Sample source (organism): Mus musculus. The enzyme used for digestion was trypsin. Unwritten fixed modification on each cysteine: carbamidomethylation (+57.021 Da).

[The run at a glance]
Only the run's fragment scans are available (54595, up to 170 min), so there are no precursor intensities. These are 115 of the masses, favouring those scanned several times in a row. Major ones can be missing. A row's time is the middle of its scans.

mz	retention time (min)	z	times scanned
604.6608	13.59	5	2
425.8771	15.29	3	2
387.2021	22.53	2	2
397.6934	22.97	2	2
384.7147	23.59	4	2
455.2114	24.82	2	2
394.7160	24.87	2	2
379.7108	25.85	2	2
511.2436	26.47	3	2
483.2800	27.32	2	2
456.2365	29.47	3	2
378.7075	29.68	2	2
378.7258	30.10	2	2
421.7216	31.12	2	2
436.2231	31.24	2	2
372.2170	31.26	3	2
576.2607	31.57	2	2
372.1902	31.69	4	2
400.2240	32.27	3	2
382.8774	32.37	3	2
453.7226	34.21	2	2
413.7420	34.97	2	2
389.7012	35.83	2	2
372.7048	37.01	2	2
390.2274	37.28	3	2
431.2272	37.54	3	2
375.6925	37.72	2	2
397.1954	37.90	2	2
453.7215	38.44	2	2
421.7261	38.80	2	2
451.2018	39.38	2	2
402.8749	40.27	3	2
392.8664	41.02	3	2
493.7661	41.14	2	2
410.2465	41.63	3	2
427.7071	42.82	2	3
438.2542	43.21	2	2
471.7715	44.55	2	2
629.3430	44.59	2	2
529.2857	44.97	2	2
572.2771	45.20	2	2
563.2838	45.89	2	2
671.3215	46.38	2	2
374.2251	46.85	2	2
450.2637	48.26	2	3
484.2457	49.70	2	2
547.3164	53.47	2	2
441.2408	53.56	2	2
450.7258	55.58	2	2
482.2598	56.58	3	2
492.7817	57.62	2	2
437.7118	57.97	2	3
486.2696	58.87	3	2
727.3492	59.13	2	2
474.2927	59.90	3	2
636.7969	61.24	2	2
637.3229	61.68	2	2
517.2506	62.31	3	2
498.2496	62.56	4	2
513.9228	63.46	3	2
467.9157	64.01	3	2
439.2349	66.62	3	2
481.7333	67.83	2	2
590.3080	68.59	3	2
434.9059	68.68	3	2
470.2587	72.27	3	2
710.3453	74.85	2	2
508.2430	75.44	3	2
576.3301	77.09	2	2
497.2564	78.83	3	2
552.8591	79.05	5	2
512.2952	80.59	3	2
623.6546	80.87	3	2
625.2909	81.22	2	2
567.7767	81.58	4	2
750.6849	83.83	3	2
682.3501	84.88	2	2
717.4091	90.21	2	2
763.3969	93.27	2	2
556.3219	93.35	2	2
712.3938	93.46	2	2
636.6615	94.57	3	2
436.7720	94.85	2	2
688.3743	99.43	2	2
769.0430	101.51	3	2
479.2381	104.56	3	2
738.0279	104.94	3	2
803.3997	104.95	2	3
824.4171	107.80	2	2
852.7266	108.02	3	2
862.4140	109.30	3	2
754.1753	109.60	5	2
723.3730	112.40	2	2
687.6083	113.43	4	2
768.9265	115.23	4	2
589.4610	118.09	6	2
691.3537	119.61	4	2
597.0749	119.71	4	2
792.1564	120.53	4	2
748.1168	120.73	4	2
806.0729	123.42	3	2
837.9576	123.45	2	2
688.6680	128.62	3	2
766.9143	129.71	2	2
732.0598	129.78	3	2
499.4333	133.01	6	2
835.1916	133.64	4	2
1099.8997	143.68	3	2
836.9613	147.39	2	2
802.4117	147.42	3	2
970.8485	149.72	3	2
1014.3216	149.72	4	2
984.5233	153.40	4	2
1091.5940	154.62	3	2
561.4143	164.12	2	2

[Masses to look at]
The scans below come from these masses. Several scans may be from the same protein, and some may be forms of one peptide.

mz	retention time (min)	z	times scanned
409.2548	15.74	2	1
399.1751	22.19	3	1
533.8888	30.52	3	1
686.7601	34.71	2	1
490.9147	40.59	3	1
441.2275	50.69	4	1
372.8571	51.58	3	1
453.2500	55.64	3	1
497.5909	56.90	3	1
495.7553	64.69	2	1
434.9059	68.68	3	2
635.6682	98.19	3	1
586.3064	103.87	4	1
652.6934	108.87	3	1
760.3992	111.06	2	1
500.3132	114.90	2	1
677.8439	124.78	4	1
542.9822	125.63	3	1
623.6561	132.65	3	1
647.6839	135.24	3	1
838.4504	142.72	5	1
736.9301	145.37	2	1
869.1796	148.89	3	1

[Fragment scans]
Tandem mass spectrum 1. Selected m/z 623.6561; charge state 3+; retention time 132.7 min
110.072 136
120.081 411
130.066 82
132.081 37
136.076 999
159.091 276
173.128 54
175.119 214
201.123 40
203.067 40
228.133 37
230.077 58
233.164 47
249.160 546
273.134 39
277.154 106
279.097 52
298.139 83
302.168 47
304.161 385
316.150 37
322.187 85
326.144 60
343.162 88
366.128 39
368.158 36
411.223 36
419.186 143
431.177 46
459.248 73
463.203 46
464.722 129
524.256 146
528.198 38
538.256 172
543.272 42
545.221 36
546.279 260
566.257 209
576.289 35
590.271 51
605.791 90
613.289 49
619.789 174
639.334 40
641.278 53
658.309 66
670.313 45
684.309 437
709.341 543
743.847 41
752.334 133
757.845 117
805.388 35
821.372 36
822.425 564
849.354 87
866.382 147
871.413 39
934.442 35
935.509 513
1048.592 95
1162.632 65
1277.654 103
Peptide call: LYDSLDNLLIYSHFR
Estimated confidence: 0.99
Protein: Olfactomedin-4 (Olfm4, Q3UZZ4)
Fragment assignments: immonium Y 136.076 | y6+ 822.425 | a2+ 249.160 | y5+ 709.341 | y7+ 935.509 | immonium F 120.081 | y4+ 546.279 | y1+ 175.119 | immonium H 110.072 | b2+ 277.154 | y10+ 1277.654 | y8+ 1048.592 | int LDN 343.162 | y2+ 322.187 | int DSL-H2O 298.139 | y3+ 459.248 | y9+ 1162.632 | int DN 230.077 | int SL-CO 173.128 | int YD 279.097 | int DSLD 431.177 | int DS 203.067 | int SL 201.123 | y10++ 639.334 | int YDS 366.128 | int DSL 316.150 | int NL 228.133 | b7+ 821.372 | b8+ 934.442

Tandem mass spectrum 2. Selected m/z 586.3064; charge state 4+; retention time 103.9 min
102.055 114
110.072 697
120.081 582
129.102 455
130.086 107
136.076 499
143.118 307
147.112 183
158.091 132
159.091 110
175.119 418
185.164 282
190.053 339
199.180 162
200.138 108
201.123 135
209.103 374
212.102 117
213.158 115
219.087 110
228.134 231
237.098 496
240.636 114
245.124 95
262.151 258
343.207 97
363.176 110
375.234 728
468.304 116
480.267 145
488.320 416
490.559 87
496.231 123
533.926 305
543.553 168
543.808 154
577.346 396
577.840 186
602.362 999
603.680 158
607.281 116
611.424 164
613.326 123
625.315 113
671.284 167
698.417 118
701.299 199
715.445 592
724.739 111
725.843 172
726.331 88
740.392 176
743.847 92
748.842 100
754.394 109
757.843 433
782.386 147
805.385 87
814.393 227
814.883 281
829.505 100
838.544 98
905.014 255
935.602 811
Peptide call: [Acetyl]-M[Oxidation]ESHKPSTSKDDLILNIISR
Estimated confidence: 0.99
Protein: Transmembrane protein 126A (Tmem126a, Q9D8Y1)
Fragment assignments: y5+ 602.362 | y3+ 375.234 | immonium H 110.072 | y6+ 715.445 | b13++ 757.843 | y1+ 175.119 | y4+ 488.320 | b1+ 190.053 | y2+ 262.151 | b12++ 701.299 | b5+ 671.284 | y1-NH3+ 158.091 | y6-NH3+ 698.417 | b5-CH4SO+ 607.281 | immonium E 102.055 | b13-H2O++ 748.842 | y2-NH3+ 245.124 | b14-H2O++ 805.385

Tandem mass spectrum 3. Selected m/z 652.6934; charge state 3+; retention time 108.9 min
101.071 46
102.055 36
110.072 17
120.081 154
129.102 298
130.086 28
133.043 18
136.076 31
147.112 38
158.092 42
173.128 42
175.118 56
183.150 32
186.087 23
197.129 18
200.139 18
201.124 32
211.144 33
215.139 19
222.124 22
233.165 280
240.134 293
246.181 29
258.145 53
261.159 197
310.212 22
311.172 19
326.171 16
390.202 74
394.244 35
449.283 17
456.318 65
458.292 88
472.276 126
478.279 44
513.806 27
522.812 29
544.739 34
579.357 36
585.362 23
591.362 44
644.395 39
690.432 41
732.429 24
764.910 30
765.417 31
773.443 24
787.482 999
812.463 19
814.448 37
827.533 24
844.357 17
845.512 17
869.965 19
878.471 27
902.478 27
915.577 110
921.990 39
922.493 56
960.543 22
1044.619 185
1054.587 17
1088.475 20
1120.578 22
Peptide call: LSQVLRDLEEESTPIVK
Estimated confidence: 0.90
Protein: Endoplasmic reticulum transmembrane helix translocase (Atp13a1, Q9EPE9)
Fragment assignments: y1-H2O+ 129.102 | y4+ 456.318 | y16++ M+1 922.493 | immonium Q 101.071 | a2+ 173.128 | y16++ 921.990 | y6+ 644.395 | y1+ 147.112 | y14++ 814.448 | immonium E 102.055 | b2+ 201.124 | y13++ M+1 765.417 | y13++ 764.910 | y2+ 246.181 | y1-NH3+ 130.086 | y8+ 902.478 | y15++ 878.471 | y7+ 773.443 | y15-NH3++ 869.965 | b7+ 812.463 | b3-H2O+ 311.172 | b9+ 1054.587
Probably co-isolated: NACDLFIPLDK [z=2] - b2+ 186.087 | y4+ 472.276 | y5+ 585.362 | y6+ 732.429 | y7+ 845.512 | y8+ 960.543

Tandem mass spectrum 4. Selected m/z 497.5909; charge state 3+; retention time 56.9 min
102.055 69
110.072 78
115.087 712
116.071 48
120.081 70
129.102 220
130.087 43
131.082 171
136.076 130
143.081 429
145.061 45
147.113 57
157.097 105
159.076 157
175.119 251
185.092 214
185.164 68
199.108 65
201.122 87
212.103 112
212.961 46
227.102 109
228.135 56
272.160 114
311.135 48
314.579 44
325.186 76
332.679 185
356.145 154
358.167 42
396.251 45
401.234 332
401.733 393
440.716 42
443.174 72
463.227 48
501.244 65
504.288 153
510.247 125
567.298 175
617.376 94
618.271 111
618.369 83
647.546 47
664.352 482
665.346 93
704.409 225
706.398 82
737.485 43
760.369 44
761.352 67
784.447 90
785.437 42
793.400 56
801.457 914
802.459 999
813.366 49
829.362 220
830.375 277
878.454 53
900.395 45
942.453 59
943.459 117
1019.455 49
Peptide call: SALLSPEEPPASHR
Estimated confidence: 0.99
Protein: Endoplasmic reticulum transmembrane helix translocase (Atp13a1, Q9EPE9)
Fragment assignments: y6+ 664.352 | y1+ 175.119 | y6++ 332.679 | y5+ 567.298 | a2+ 131.082 | b2+ 159.076 | y9++ 510.247 | b3+ 272.160 | immonium H 110.072 | immonium E 102.055 | y9-H2O++ 501.244 | y7+ 793.400

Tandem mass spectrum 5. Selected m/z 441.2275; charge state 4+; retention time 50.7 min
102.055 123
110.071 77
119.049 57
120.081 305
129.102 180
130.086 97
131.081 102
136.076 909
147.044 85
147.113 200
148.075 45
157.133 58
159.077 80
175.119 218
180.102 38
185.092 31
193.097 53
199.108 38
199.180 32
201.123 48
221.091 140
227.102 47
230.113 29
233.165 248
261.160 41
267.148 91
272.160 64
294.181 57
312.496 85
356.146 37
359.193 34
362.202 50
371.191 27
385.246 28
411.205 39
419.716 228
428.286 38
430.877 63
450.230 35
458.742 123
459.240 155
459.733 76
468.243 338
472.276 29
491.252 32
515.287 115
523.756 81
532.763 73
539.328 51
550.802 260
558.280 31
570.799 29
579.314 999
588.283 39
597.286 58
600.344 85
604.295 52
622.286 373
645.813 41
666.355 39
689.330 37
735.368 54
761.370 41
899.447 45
Against scan 4, the neutral mass is about 271.13 Da heavier. The peaks in common include that scan's b2+, b3+ and y1+. Shifted by that mass, divided by the ion's charge: that scan's y6++ to 468.243 (y8++ here), y9++ to 645.813 (y11++ here).
Peptide call: SALLSPEEPPASHRDR
Estimated confidence: 0.99
Protein: Endoplasmic reticulum transmembrane helix translocase (Atp13a1, Q9EPE9)
Fragment assignments: y8++ 468.243 | y7++ 419.716 | y1+ 175.119 | y8-H2O++ 459.240 | immonium E 102.055 | a2+ 131.081 | y8+++ 312.496 | y9-H2O++ 523.756 | b2+ 159.077 | immonium H 110.071 | y8-NH3++ 459.733 | y9++ 532.763 | b3+ 272.160 | y11+++ 430.877 | y10++ 597.286 | y11++ 645.813 | y10-H2O++ 588.283 | y7-NH3++ 411.205 | y12++ 689.330 | int PEE 356.146 | b5+ 472.276 | b4+ 385.246 | y6++ 371.191

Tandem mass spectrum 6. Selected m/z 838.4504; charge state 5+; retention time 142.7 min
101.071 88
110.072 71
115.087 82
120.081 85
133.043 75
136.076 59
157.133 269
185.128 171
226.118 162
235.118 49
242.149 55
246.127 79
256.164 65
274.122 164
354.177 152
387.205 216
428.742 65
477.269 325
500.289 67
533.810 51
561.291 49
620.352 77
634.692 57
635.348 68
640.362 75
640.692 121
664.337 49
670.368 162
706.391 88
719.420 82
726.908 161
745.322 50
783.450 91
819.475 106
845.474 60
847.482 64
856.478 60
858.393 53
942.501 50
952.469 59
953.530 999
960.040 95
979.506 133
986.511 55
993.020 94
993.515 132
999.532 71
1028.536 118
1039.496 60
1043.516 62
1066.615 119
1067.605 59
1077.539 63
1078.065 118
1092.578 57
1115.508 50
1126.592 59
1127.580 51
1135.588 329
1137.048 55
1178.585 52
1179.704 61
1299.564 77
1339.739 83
Peptide call: ALALEHALCLTGDGLAHLQAVDPQQLLCLIPHVQVFAR
Estimated confidence: 0.99
Protein: Endoplasmic reticulum transmembrane helix translocase (Atp13a1, Q9EPE9)
Fragment assignments: y8+ 953.530 | b22++ 1135.588 | y8++ 477.269 | a2+ 157.133 | int LCL 387.205 | b2+ 185.128 | int LC 274.122 | int PQ 226.118 | y11++ 670.368 | y12++ 726.908 | int PQQ 354.177 | b9+ 979.506 | b19++ M+1 993.515 | y16+++ M+1 640.692 | y9+ 1066.615 | b20++ 1028.536 | b21++ 1078.065 | b8+ 819.475 | y16++ 960.040 | b19++ 993.020 | y13++ 783.450 | b7+ 706.391 | immonium Q 101.071 | immonium F 120.081 | y11+ 1339.739 | y6+ 719.420 | int LC-CO 246.127 | y5+ 620.352 | y16+++ 640.362 | immonium C(cam) 133.043 | immonium H 110.072 | b6+ 635.348 | int LLCL 500.289 | y7++ 428.742 | b3+ 256.164 | y14++ 847.482 | y10+ 1179.704 | y7+ 856.478 | b22-H2O++ 1126.592 | b10+ 1092.578 | int LQ 242.149 | y9++ 533.810 | int PH 235.118

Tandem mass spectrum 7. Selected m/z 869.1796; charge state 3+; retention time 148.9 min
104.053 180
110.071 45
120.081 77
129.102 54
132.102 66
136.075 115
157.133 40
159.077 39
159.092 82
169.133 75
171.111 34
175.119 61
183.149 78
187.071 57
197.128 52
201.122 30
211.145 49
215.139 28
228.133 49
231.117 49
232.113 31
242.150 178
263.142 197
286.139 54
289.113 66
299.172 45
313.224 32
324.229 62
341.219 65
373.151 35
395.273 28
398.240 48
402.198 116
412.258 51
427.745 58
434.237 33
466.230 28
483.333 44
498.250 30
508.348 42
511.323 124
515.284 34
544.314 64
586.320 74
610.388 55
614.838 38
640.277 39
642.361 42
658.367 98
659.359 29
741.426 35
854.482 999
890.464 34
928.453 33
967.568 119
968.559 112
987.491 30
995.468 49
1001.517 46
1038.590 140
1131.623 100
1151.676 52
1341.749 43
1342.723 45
Peptide call: GALVGLVMGGLYPILLAIPVNGGLAAR
Estimated confidence: 0.99
Protein: Transmembrane protein 126A (Tmem126a, Q9D8Y1)
Fragment assignments: y9+ 854.482 | immonium M 104.053 | b3+ 242.150 | y11+ 1038.590 | b6+ 511.323 | y10+ 967.568 | immonium Y 136.075 | b11+ 968.559 | b12+ 1131.623 | y7+ 658.367 | int PI-CO 183.149 | int PV-CO 169.133 | b4+ 341.219 | y6+ 544.314 | int PIL 324.229 | y1+ 175.119 | y9++ 427.745 | b7+ 610.388 | int PV 197.128 | y12+ 1151.676 | int PI 211.145 | int VM 231.117 | int GGL 228.133 | b5+ 398.240 | int GGLA 299.172 | b14+ 1341.749 | int PILLA 508.348 | b8+ 741.426 | int GL 171.111 | a4+ 313.224

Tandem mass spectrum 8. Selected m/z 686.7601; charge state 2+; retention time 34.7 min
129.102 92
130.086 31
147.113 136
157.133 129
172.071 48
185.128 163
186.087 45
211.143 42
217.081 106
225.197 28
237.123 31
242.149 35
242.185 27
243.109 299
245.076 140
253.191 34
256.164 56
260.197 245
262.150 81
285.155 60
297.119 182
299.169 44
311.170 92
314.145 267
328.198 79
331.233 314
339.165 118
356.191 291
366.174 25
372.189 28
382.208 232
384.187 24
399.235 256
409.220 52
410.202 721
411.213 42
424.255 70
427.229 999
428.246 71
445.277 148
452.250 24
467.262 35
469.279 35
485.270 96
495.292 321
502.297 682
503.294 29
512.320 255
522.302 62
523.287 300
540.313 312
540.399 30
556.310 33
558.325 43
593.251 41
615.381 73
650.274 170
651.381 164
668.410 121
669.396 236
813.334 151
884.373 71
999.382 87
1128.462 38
Peptide call: DEEDAYGSEDSR
Estimated confidence: 0.90
Protein: GTPase, IMAP family member 1 (Gimap1, Q3TFI6)
Fragment assignments: y6+ 650.274 | y7+ 813.334 | b2+ 245.076 | a2+ 217.081 | y2+ 262.150 | y8+ 884.373 | y5+ 593.251

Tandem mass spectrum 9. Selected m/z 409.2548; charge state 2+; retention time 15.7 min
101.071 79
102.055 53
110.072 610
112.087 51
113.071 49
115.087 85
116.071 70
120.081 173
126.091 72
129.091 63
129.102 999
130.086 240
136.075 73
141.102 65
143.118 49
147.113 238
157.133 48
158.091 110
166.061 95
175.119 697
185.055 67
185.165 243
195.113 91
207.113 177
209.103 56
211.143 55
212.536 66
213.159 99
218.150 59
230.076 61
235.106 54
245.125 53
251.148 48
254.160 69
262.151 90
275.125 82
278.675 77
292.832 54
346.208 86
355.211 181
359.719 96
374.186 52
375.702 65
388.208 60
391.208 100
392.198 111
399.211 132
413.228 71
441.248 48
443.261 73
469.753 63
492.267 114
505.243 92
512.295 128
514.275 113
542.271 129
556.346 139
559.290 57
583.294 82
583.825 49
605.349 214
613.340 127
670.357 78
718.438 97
Peptide call: VLLHHAK
Estimated confidence: 0.99
Protein: Patatin-like phospholipase domain-containing protein 6 (Pnpla6, Q3TRM4)
Fragment assignments: y1-H2O+ 129.102 | immonium H 110.072 | a2+ 185.165 | y1-NH3+ 130.086 | y1+ 147.113 | y5+ 605.349 | y3+ 355.211 | y4+ 492.267 | b2+ 213.159 | y6+ 718.438 | y6++ 359.719 | int LHH 388.208 | y2+ 218.150

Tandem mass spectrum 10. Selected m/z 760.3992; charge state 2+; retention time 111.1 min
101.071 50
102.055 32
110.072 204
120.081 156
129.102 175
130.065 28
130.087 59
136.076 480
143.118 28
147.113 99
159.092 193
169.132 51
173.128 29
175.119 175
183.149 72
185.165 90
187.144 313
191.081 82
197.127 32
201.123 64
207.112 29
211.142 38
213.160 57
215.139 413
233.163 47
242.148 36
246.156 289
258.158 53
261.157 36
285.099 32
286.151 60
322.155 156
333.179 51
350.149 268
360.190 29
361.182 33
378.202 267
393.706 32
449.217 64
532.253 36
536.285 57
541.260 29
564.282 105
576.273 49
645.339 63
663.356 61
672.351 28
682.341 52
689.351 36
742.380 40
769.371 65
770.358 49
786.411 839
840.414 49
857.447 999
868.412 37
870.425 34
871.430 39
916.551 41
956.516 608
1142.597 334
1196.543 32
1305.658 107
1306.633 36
Peptide call: TLYWVAPLNTDAR
Estimated confidence: 0.99
Protein: Olfactomedin-4 (Olfm4, Q3UZZ4)
Fragment assignments: y8+ 857.447 | y7+ 786.411 | y9+ 956.516 | immonium Y 136.076 | b2+ 215.139 | y10+ 1142.597 | a2+ 187.144 | y2+ 246.156 | int YW 350.149 | b3+ 378.202 | immonium W 159.092 | y1+ 175.119 | int YW-CO 322.155 | y11+ 1305.658 | b4+ 564.282 | int PL-CO 183.149 | int YWV 449.217 | b5-H2O+ 645.339 | b5+ 663.356 | a4+ 536.285 | y5+ 576.273 | y8-NH3+ 840.414 | int PL 211.142 | y6+ 689.351 | y3+ 361.182 | y7++ 393.706 | b2-H2O+ 197.127 | b3-H2O+ 360.190 | int PLNTD 541.260

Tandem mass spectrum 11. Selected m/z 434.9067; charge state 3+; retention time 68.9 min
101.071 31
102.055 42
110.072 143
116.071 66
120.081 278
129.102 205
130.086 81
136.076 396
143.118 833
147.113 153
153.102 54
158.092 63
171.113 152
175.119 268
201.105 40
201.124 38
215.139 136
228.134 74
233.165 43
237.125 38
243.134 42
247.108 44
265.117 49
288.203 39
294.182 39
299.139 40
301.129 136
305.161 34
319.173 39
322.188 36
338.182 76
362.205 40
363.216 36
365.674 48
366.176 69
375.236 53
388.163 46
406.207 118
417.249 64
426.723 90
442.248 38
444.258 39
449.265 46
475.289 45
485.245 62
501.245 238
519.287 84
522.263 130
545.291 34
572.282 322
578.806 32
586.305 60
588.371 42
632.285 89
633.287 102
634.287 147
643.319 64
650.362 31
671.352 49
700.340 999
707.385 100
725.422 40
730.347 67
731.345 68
Peptide call: LEYTAHILSQK
Estimated confidence: 0.99
Protein: Olfactomedin-4 (Olfm4, Q3UZZ4)
Fragment assignments: immonium Y 136.076 | y1-H2O+ 129.102 | y1+ 147.113 | immonium H 110.072 | a2+ 215.139 | y1-NH3+ 130.086 | y10-H2O++ 586.305 | y8++ 449.265 | y4+ 475.289 | b2+ 243.134 | y5+ 588.371 | immonium E 102.055 | y6+ 725.422 | y3+ 362.205 | y6++ 363.216 | b10++ 578.806 | immonium Q 101.071
Probably co-isolated: YHSLAPMYYR [z=3] - y1+ 175.119 | b2+ 301.129 | y2+ 338.182 | b3+ 388.163 | b4+ 501.245 | b5+ 572.282 | y4+ 632.285

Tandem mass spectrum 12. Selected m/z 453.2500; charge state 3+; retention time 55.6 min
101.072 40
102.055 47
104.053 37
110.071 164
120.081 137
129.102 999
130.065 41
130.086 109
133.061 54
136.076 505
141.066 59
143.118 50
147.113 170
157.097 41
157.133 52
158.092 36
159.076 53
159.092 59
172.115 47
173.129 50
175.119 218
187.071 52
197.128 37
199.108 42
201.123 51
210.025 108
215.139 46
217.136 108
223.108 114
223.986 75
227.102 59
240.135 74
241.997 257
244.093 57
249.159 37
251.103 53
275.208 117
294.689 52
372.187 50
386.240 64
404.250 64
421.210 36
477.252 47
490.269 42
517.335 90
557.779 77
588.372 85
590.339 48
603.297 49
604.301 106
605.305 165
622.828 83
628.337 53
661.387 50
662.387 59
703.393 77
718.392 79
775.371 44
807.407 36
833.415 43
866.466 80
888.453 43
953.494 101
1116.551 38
Peptide call: IKYSYDALEKK
Estimated confidence: 0.99
Protein: Endoplasmic reticulum transmembrane helix translocase (Atp13a1, Q9EPE9)
Fragment assignments: y1-H2O+ 129.102 | immonium Y 136.076 | y1+ 147.113 | y2+ 275.208 | y1-NH3+ 130.086 | y8+ 953.494 | y4+ 517.335 | y5+ 588.372 | y10++ 622.828 | y7+ 866.466 | y6+ 703.393 | y3-H2O+ 386.240 | y3+ 404.250 | y5++ 294.689 | immonium E 102.055 | y8++ 477.252 | y9+ 1116.551 | b7++ 421.210

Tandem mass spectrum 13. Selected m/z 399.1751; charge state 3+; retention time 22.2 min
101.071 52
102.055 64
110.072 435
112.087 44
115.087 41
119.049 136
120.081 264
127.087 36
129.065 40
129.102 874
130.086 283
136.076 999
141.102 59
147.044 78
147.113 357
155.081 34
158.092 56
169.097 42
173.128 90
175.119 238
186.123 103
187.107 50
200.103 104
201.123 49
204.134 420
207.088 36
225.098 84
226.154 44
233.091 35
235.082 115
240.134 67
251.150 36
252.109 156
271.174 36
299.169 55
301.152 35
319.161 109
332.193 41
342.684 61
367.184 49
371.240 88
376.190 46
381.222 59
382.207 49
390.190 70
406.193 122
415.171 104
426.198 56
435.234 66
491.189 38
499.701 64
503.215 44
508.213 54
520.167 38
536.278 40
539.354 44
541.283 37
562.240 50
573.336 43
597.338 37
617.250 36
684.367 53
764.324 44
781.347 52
Peptide call: YNHFNNSDGK
Estimated confidence: 0.99
Protein: Isoform 2 of Major facilitator superfamily domain-containing protein 6 (Mfsd6, Q8CBH5-2) (or a close relative)
Fragment assignments: immonium Y 136.076 | y1-H2O+ 129.102 | immonium H 110.072 | y2+ 204.134 | y1+ 147.113 | y1-NH3+ 130.086 | immonium F 120.081 | y5-NH3++ 252.109 | y4+ 406.193 | y3+ 319.161 | b3+ 415.171 | y2-H2O+ 186.123 | y9-NH3++ 508.213 | y7+ 781.347 | b4+ 562.240 | y2-NH3+ 187.107 | y7-NH3+ 764.324 | y6-NH3+ 617.250 | y3-H2O+ 301.152

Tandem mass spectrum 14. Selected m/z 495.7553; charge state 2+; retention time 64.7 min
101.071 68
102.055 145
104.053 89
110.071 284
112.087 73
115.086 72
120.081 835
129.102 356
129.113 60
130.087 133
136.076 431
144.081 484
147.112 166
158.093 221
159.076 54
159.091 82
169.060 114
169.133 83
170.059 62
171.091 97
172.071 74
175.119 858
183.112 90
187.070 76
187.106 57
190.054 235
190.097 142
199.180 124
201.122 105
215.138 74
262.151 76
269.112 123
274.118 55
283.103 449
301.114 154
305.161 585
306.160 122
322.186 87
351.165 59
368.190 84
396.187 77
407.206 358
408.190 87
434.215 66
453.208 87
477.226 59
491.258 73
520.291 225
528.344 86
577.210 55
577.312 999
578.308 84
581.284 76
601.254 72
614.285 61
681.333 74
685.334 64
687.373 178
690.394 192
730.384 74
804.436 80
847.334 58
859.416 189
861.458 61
Peptide call: EGNLGITMR
Estimated confidence: 0.99
Protein: Olfactomedin-4 (Olfm4, Q3UZZ4)
Fragment assignments: y5+ 577.312 | y1+ 175.119 | b3-H2O+ 283.103 | y3+ 407.206 | y4+ 520.291 | y1-NH3+ 158.093 | y6+ 690.394 | b3+ 301.114 | a1+ 102.055 | y2+ 306.160 | b2-H2O+ 169.060 | immonium M 104.053 | b5-H2O+ 453.208 | y7+ 804.436 | b4-H2O+ 396.187 | b2+ 187.070 | immonium R-NH3 112.087 | y8+ 861.458 | immonium R 129.113 | a2+ 159.076

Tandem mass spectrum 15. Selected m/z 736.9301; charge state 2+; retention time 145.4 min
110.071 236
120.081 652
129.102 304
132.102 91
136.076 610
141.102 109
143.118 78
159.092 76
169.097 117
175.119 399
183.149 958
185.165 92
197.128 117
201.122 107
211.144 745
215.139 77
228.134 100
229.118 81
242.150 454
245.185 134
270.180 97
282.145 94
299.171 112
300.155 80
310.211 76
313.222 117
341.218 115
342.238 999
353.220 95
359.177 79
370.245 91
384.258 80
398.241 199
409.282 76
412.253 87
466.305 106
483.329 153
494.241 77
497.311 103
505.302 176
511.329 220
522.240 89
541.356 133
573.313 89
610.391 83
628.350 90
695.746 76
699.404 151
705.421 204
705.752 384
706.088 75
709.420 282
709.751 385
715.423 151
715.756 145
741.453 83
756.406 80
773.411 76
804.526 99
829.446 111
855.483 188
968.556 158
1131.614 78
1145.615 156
Against scan 7, this peptide measures about 1132.67 Da lighter. The peaks in common include that scan's b3+, b4+, b5+, b6+, b7+, b11+ and b12+.
Peptide call: GALVGLVMGGLYPIL
Estimated confidence: 0.99
Protein: Transmembrane protein 126A (Tmem126a, Q9D8Y1)
Fragment assignments: y3+ 342.238 | immonium Y 136.076 | b3+ 242.150 | b6+ 511.329 | b5+ 398.241 | b10+ 855.483 | y4+ 505.302 | b11+ 968.556 | a6+ 483.329 | y2+ 245.185 | a4+ 313.222 | b4+ 341.218 | int GGL 228.134 | int LVG 270.180 | y1+ 132.102 | a5+ 370.245 | b7+ 610.391 | int MGGL 359.177 | b12+ 1131.614

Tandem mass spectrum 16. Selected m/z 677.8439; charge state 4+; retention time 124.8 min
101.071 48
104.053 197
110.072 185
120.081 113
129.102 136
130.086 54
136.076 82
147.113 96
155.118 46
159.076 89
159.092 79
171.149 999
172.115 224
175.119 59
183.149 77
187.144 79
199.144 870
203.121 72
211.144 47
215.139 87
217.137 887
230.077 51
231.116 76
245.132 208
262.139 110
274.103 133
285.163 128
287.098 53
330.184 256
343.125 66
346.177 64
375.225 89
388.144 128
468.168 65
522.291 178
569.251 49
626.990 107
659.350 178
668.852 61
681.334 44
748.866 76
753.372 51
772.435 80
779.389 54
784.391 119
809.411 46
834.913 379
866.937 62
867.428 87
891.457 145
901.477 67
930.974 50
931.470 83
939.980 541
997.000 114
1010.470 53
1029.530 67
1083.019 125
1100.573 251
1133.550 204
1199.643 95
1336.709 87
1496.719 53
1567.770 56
Peptide call: VVMITGDNPLTACHVAQELHFIDK
Estimated confidence: 0.99
Protein: Endoplasmic reticulum transmembrane helix translocase (Atp13a1, Q9EPE9)
Fragment assignments: a2+ 171.149 | int MI-CO 217.137 | b2+ 199.144 | y16++ 939.980 | y14++ 834.913 | b3+ 330.184 | y9+ 1100.573 | int MI 245.132 | y20++ 1133.550 | immonium M 104.053 | immonium H 110.072 | y4+ 522.291 | y5+ 659.350 | y15++ 891.457 | y1-H2O+ 129.102 | int TGD 274.103 | int TGDN 388.144 | y19++ 1083.019 | y13++ 784.391 | y17++ 997.000 | immonium F 120.081 | y2+ 262.139 | y16+++ 626.990 | y1+ 147.113 | y10+ 1199.643 | y3+ 375.225 | int TG 159.076 | y11+ 1336.709 | int IT 215.139 | y16-NH3++ 931.470 | y6+ 772.435 | int IT-CO 187.144 | int PL-CO 183.149 | y12++ 748.866 | int VM 231.116 | int VM-CO 203.121 | y7+ 901.477 | y8+ 1029.530 | int MIT 346.177 | y11++ 668.852 | y13+ 1567.770 | y1-NH3+ 130.086 | y12+ 1496.719 | int GDN 287.098 | int DN 230.077 | y16-H2O++ 930.974 | immonium Q 101.071 | int PL 211.144

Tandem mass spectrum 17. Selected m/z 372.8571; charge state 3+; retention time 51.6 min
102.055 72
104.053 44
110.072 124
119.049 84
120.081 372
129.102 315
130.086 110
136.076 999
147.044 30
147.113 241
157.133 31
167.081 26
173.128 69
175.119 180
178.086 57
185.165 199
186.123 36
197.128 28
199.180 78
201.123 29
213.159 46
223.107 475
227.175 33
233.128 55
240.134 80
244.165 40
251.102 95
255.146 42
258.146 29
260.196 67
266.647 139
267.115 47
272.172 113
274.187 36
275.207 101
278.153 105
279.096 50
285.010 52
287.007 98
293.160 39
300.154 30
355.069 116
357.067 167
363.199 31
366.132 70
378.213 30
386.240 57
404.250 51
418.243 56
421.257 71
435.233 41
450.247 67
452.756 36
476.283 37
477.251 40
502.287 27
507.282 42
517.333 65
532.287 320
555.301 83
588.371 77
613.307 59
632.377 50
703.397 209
Relative to scan 12, the neutral mass is about 241.18 Da lighter. Recurring here: scan 12's y1+, y2+, y3+, y4+, y5+, y6+ and y8++.
Peptide call: YSYDALEKK
Estimated confidence: 0.99
Protein: Endoplasmic reticulum transmembrane helix translocase (Atp13a1, Q9EPE9)
Fragment assignments: immonium Y 136.076 | a2+ 223.107 | y1-H2O+ 129.102 | y1+ 147.113 | y6+ 703.397 | y1-NH3+ 130.086 | y2+ 275.207 | b2+ 251.102 | y5+ 588.371 | immonium E 102.055 | int SYD 366.132 | y4+ 517.333 | y3-H2O+ 386.240 | y3+ 404.250 | y8++ 477.251 | int DAL 300.154

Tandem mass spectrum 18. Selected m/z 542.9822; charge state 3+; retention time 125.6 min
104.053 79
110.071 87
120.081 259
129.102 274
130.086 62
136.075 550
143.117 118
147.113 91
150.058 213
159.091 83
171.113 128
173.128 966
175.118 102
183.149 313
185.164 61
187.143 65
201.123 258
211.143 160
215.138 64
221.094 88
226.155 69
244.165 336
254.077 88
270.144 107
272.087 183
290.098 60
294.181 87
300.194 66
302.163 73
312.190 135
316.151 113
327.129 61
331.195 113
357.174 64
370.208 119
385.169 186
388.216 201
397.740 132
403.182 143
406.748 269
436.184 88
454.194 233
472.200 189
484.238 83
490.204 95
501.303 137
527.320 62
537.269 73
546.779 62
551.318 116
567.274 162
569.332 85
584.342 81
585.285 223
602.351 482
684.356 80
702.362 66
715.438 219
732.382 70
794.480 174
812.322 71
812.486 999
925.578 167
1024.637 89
Peptide call: SIDSSIVLPLTLGSPK
Estimated confidence: 0.99
Protein: Endoplasmic reticulum transmembrane helix translocase (Atp13a1, Q9EPE9)
Fragment assignments: y8+ 812.486 | a2+ 173.128 | y6+ 602.351 | y2+ 244.165 | int LP-CO 183.149 | y1-H2O+ 129.102 | y8++ 406.748 | b2+ 201.123 | b6-H2O+ 585.285 | y7+ 715.438 | y4+ 388.216 | b5-H2O+ 472.200 | b4-H2O+ 385.169 | int DSS-H2O 272.087 | y8-H2O+ 794.480 | y9+ 925.578 | int LP 211.143 | b4+ 403.182 | y5+ 501.303 | int PLT 312.190 | y8-H2O++ 397.740 | int LG 171.113 | y4-H2O+ 370.208 | int LG-CO 143.117 | b3+ 316.151 | y3+ 331.195 | y1+ 147.113 | y10+ 1024.637 | int PLT-H2O 294.181 | int PLTLGS 569.332 | y6-H2O+ 584.342 | b7-H2O+ 684.356 | y2-H2O+ 226.155 | int SIV 300.194 | b7+ 702.362 | int LT-CO 187.143 | int LT 215.138 | y1-NH3+ 130.086 | int DSS 290.098

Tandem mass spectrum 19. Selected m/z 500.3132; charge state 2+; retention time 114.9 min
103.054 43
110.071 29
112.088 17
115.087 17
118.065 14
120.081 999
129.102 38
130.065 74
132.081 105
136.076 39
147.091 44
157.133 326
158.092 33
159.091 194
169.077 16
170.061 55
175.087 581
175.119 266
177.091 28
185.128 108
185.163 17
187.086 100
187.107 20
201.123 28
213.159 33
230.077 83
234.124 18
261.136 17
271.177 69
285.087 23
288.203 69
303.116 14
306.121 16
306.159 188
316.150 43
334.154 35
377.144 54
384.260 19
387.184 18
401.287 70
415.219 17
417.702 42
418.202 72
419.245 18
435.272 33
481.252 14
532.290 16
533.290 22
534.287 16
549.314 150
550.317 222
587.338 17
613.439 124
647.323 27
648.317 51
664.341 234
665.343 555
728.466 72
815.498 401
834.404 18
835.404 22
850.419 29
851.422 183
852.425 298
Peptide call: ALSDLVLLR
Estimated confidence: 0.99
Protein: Synaptic vesicular amine transporter (Slc18a2, Q8BRU6)
Fragment assignments: y7+ 815.498 | a2+ 157.133 | y1+ 175.119 | y5+ 613.439 | b2+ 185.128 | y6+ 728.466 | y3+ 401.287 | y2+ 288.203 | y2-NH3+ 271.177 | int LSD 316.150 | y1-NH3+ 158.092 | y3-NH3+ 384.260 | b4+ 387.184 | immonium R-NH3 112.088 | int SDLV 415.219
Probably co-isolated: FWDNFLR [z=2] - b2+ 334.154 | y3+ 435.272 | y4+ 549.314 | y5+ 664.341 | y6+ 850.419

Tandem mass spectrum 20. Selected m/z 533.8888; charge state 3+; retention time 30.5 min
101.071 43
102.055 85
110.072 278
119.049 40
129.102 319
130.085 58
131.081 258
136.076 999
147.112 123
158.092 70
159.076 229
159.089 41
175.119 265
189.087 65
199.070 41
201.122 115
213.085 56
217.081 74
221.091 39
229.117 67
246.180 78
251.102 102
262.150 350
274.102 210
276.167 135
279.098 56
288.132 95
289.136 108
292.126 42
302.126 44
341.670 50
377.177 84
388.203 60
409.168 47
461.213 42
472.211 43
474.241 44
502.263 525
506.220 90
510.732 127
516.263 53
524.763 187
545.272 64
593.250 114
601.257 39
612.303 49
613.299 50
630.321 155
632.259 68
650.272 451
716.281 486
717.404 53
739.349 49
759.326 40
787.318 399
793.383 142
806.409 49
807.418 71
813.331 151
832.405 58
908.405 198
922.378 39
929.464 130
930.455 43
Against scan 8, this peptide measures about 227.14 Da heavier. Recurring here: scan 8's y2+, y5+, y6+ and y7+. Moved by the same mass: scan 8's b2+ to 472.211 (b4+ here).
Peptide call: ARDEEDAYGSEDSR
Estimated confidence: 0.99
Protein: GTPase, IMAP family member 1 (Gimap1, Q3TFI6)
Fragment assignments: immonium Y 136.076 | b6+ 716.281 | y6+ 650.272 | b7+ 787.318 | y2+ 262.150 | y1+ 175.119 | int GSE 274.102 | y7+ 813.331 | y5+ 593.250 | y4+ 506.220 | immonium E 102.055 | y3+ 377.177 | int SE 217.081 | y1-NH3+ 158.092 | y6-H2O+ 632.259 | int SE-CO 189.087 | b4+ 472.211 | b5-H2O++ 292.126 | int SE-H2O 199.070 | a7+ 759.326 | int YG 221.091 | b5+ 601.257

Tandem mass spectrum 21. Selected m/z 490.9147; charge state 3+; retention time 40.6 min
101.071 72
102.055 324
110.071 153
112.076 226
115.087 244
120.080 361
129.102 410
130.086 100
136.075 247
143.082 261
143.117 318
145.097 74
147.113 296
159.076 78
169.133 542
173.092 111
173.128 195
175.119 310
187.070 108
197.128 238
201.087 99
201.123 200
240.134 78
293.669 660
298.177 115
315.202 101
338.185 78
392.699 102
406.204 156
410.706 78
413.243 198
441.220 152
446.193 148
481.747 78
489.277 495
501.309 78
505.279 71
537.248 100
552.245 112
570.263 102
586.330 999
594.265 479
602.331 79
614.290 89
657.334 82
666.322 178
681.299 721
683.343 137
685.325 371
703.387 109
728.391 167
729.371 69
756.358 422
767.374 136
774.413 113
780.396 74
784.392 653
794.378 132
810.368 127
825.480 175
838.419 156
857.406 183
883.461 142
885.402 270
Peptide call: DSRPASAAEPGGSLR
Estimated confidence: 0.90
Protein: Phospholipid transfer protein C2CD2L (C2cd2l, Q80X80)
Fragment assignments: y6+ 586.330 | y6++ 293.669 | y5+ 489.277 | b8+ 756.358 | b7+ 685.325 | immonium E 102.055 | y1+ 175.119 | b9+ 885.402 | a9+ 857.406 | b6+ 614.290 | a7+ 657.334
Probably co-isolated: ADLSGMSGSR [z=2] - b2+ 187.070 | y4+ 406.204 | y5+ 537.248 | y6+ 594.265 | y7+ 681.299 | y8+ 794.378

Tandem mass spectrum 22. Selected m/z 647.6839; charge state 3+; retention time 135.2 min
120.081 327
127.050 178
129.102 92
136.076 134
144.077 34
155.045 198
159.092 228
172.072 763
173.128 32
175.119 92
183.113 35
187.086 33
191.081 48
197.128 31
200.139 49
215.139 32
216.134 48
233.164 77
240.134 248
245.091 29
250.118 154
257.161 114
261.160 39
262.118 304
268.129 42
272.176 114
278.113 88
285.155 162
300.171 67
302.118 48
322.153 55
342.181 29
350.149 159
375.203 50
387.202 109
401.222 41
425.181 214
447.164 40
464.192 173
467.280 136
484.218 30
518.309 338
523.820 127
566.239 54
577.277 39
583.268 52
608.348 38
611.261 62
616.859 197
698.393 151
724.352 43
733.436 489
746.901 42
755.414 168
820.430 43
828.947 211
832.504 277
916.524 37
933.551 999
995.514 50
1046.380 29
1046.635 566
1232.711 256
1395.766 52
Peptide call: GNIFNYWITVSKPVFR
Estimated confidence: 0.99
Protein: Transmembrane protein 126A (Tmem126a, Q9D8Y1)
Fragment assignments: y8+ 933.551 | b2+ 172.072 | y9+ 1046.635 | y6+ 733.436 | y4+ 518.309 | immonium F 120.081 | int FN 262.118 | y7+ 832.504 | y10+ 1232.711 | immonium W 159.092 | int FNY 425.181 | y13++ 828.947 | b2-NH3+ 155.045 | y10++ 616.859 | int NYW 464.192 | y12++ 755.414 | b3+ 285.155 | int YW 350.149 | int NY-CO 250.118 | y11++ 698.393 | y8++ 467.280 | immonium Y 136.076 | y9++ 523.820 | a3+ 257.161 | int WI-CO 272.176 | y1+ 175.119 | int NY 278.113 | int IF-CO 233.164 | int WI 300.171 | int FNYW 611.261 | int YW-CO 322.153 | y11+ 1395.766 | int NIF 375.203 | int SK 216.134 | y13-NH3++ 820.430 | b3-NH3+ 268.129 | y12-NH3++ 746.901 | int NYWI 577.277 | int IF 261.160 | y10-NH3++ 608.348 | y8-NH3+ 916.524 | a2+ 144.077 | int IT 215.139 | int PV 197.128

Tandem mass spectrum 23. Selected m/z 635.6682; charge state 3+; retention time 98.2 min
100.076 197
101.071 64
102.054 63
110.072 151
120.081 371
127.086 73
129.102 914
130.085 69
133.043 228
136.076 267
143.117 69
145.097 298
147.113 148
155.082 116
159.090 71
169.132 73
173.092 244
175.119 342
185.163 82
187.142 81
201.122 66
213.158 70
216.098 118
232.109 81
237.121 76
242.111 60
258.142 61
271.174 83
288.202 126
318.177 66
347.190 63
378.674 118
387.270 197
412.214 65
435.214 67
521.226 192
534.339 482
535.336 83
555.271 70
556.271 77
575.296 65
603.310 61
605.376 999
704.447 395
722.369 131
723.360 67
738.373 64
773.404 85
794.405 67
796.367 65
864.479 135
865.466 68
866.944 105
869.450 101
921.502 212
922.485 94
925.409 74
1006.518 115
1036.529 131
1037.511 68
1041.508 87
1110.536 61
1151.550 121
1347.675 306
Peptide call: ATSGLKPVDN[Deamidated]GCVAFVLR
Estimated confidence: 0.98
Protein: Endoplasmic reticulum transmembrane helix translocase (Atp13a1, Q9EPE9)
Fragment assignments: y5+ 605.376 | y4+ 534.339 | y6+ 704.447 | immonium F 120.081 | y1+ 175.119 | y12+ 1347.675 | a2+ 145.097 | b2+ 173.092 | immonium C(cam) 133.043 | y8+ 921.502 | y3+ 387.270 | y7+ 864.479 | y9+ 1036.529 | y2+ 288.202 | y10+ 1151.550 | b2-H2O+ 155.082 | y16++ 866.944 | b11+ 1041.508 | y2-NH3+ 271.174 | int VL-CO 185.163 | int VL 213.158 | b5-H2O+ 412.214 | int SGL 258.142 | b3-H2O+ 242.111

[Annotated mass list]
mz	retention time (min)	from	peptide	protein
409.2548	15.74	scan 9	VLLHHAK	Pnpla6
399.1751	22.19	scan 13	YNHFNNSDGK	Mfsd6 (or a close relative)
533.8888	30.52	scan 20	ARDEEDAYGSEDSR	Gimap1
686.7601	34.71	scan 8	DEEDAYGSEDSR	Gimap1
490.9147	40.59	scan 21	DSRPASAAEPGGSLR	C2cd2l
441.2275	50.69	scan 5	SALLSPEEPPASHRDR	Atp13a1
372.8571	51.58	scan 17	YSYDALEKK	Atp13a1
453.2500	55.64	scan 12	IKYSYDALEKK	Atp13a1
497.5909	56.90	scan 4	SALLSPEEPPASHR	Atp13a1
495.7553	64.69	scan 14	EGNLGITMR	Olfm4
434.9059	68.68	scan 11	LEYTAHILSQK	Olfm4
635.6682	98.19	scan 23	ATSGLKPVDN[Deamidated]GCVAFVLR	Atp13a1
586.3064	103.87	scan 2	[Acetyl]-M[Oxidation]ESHKPSTSKDDLILNIISR	Tmem126a
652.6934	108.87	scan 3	LSQVLRDLEEESTPIVK	Atp13a1
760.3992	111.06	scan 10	TLYWVAPLNTDAR	Olfm4
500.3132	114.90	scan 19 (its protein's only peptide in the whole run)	ALSDLVLLR	Slc18a2 (rests on one peptide)
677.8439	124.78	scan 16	VVMITGDNPLTACHVAQELHFIDK	Atp13a1
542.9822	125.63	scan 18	SIDSSIVLPLTLGSPK	Atp13a1
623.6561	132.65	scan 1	LYDSLDNLLIYSHFR	Olfm4
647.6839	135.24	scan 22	GNIFNYWITVSKPVFR	Tmem126a
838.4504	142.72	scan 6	ALALEHALCLTGDGLAHLQAVDPQQLLCLIPHVQVFAR	Atp13a1
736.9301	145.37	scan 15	GALVGLVMGGLYPIL	Tmem126a
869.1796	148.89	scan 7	GALVGLVMGGLYPILLAIPVNGGLAAR	Tmem126a

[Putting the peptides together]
- Scans 1, 10, 11 and 14: 4 peptides of Olfactomedin-4 (Olfm4, Q3UZZ4). These scans cover residues 94-104, 278-290, 297-311 and 456-464 of its 505 residues.
- Scans 2, 7, 15 and 22: 4 peptides of Transmembrane protein 126A (Tmem126a, Q9D8Y1). These scans cover residues 1-20, 107-133 and 143-158 of its 196 residues.
- Scans 3, 4, 5, 6, 12, 16, 17, 18 and 23: 9 peptides of Endoplasmic reticulum transmembrane helix translocase (Atp13a1, Q9EPE9). These scans cover residues 174-184, 396-413, 740-763, 783-836 and 914-946 of its 1200 residues.
- Scans 8 and 20: 2 peptides of GTPase, IMAP family member 1 (Gimap1, Q3TFI6). These scans cover residues 7-20 of its 300 residues.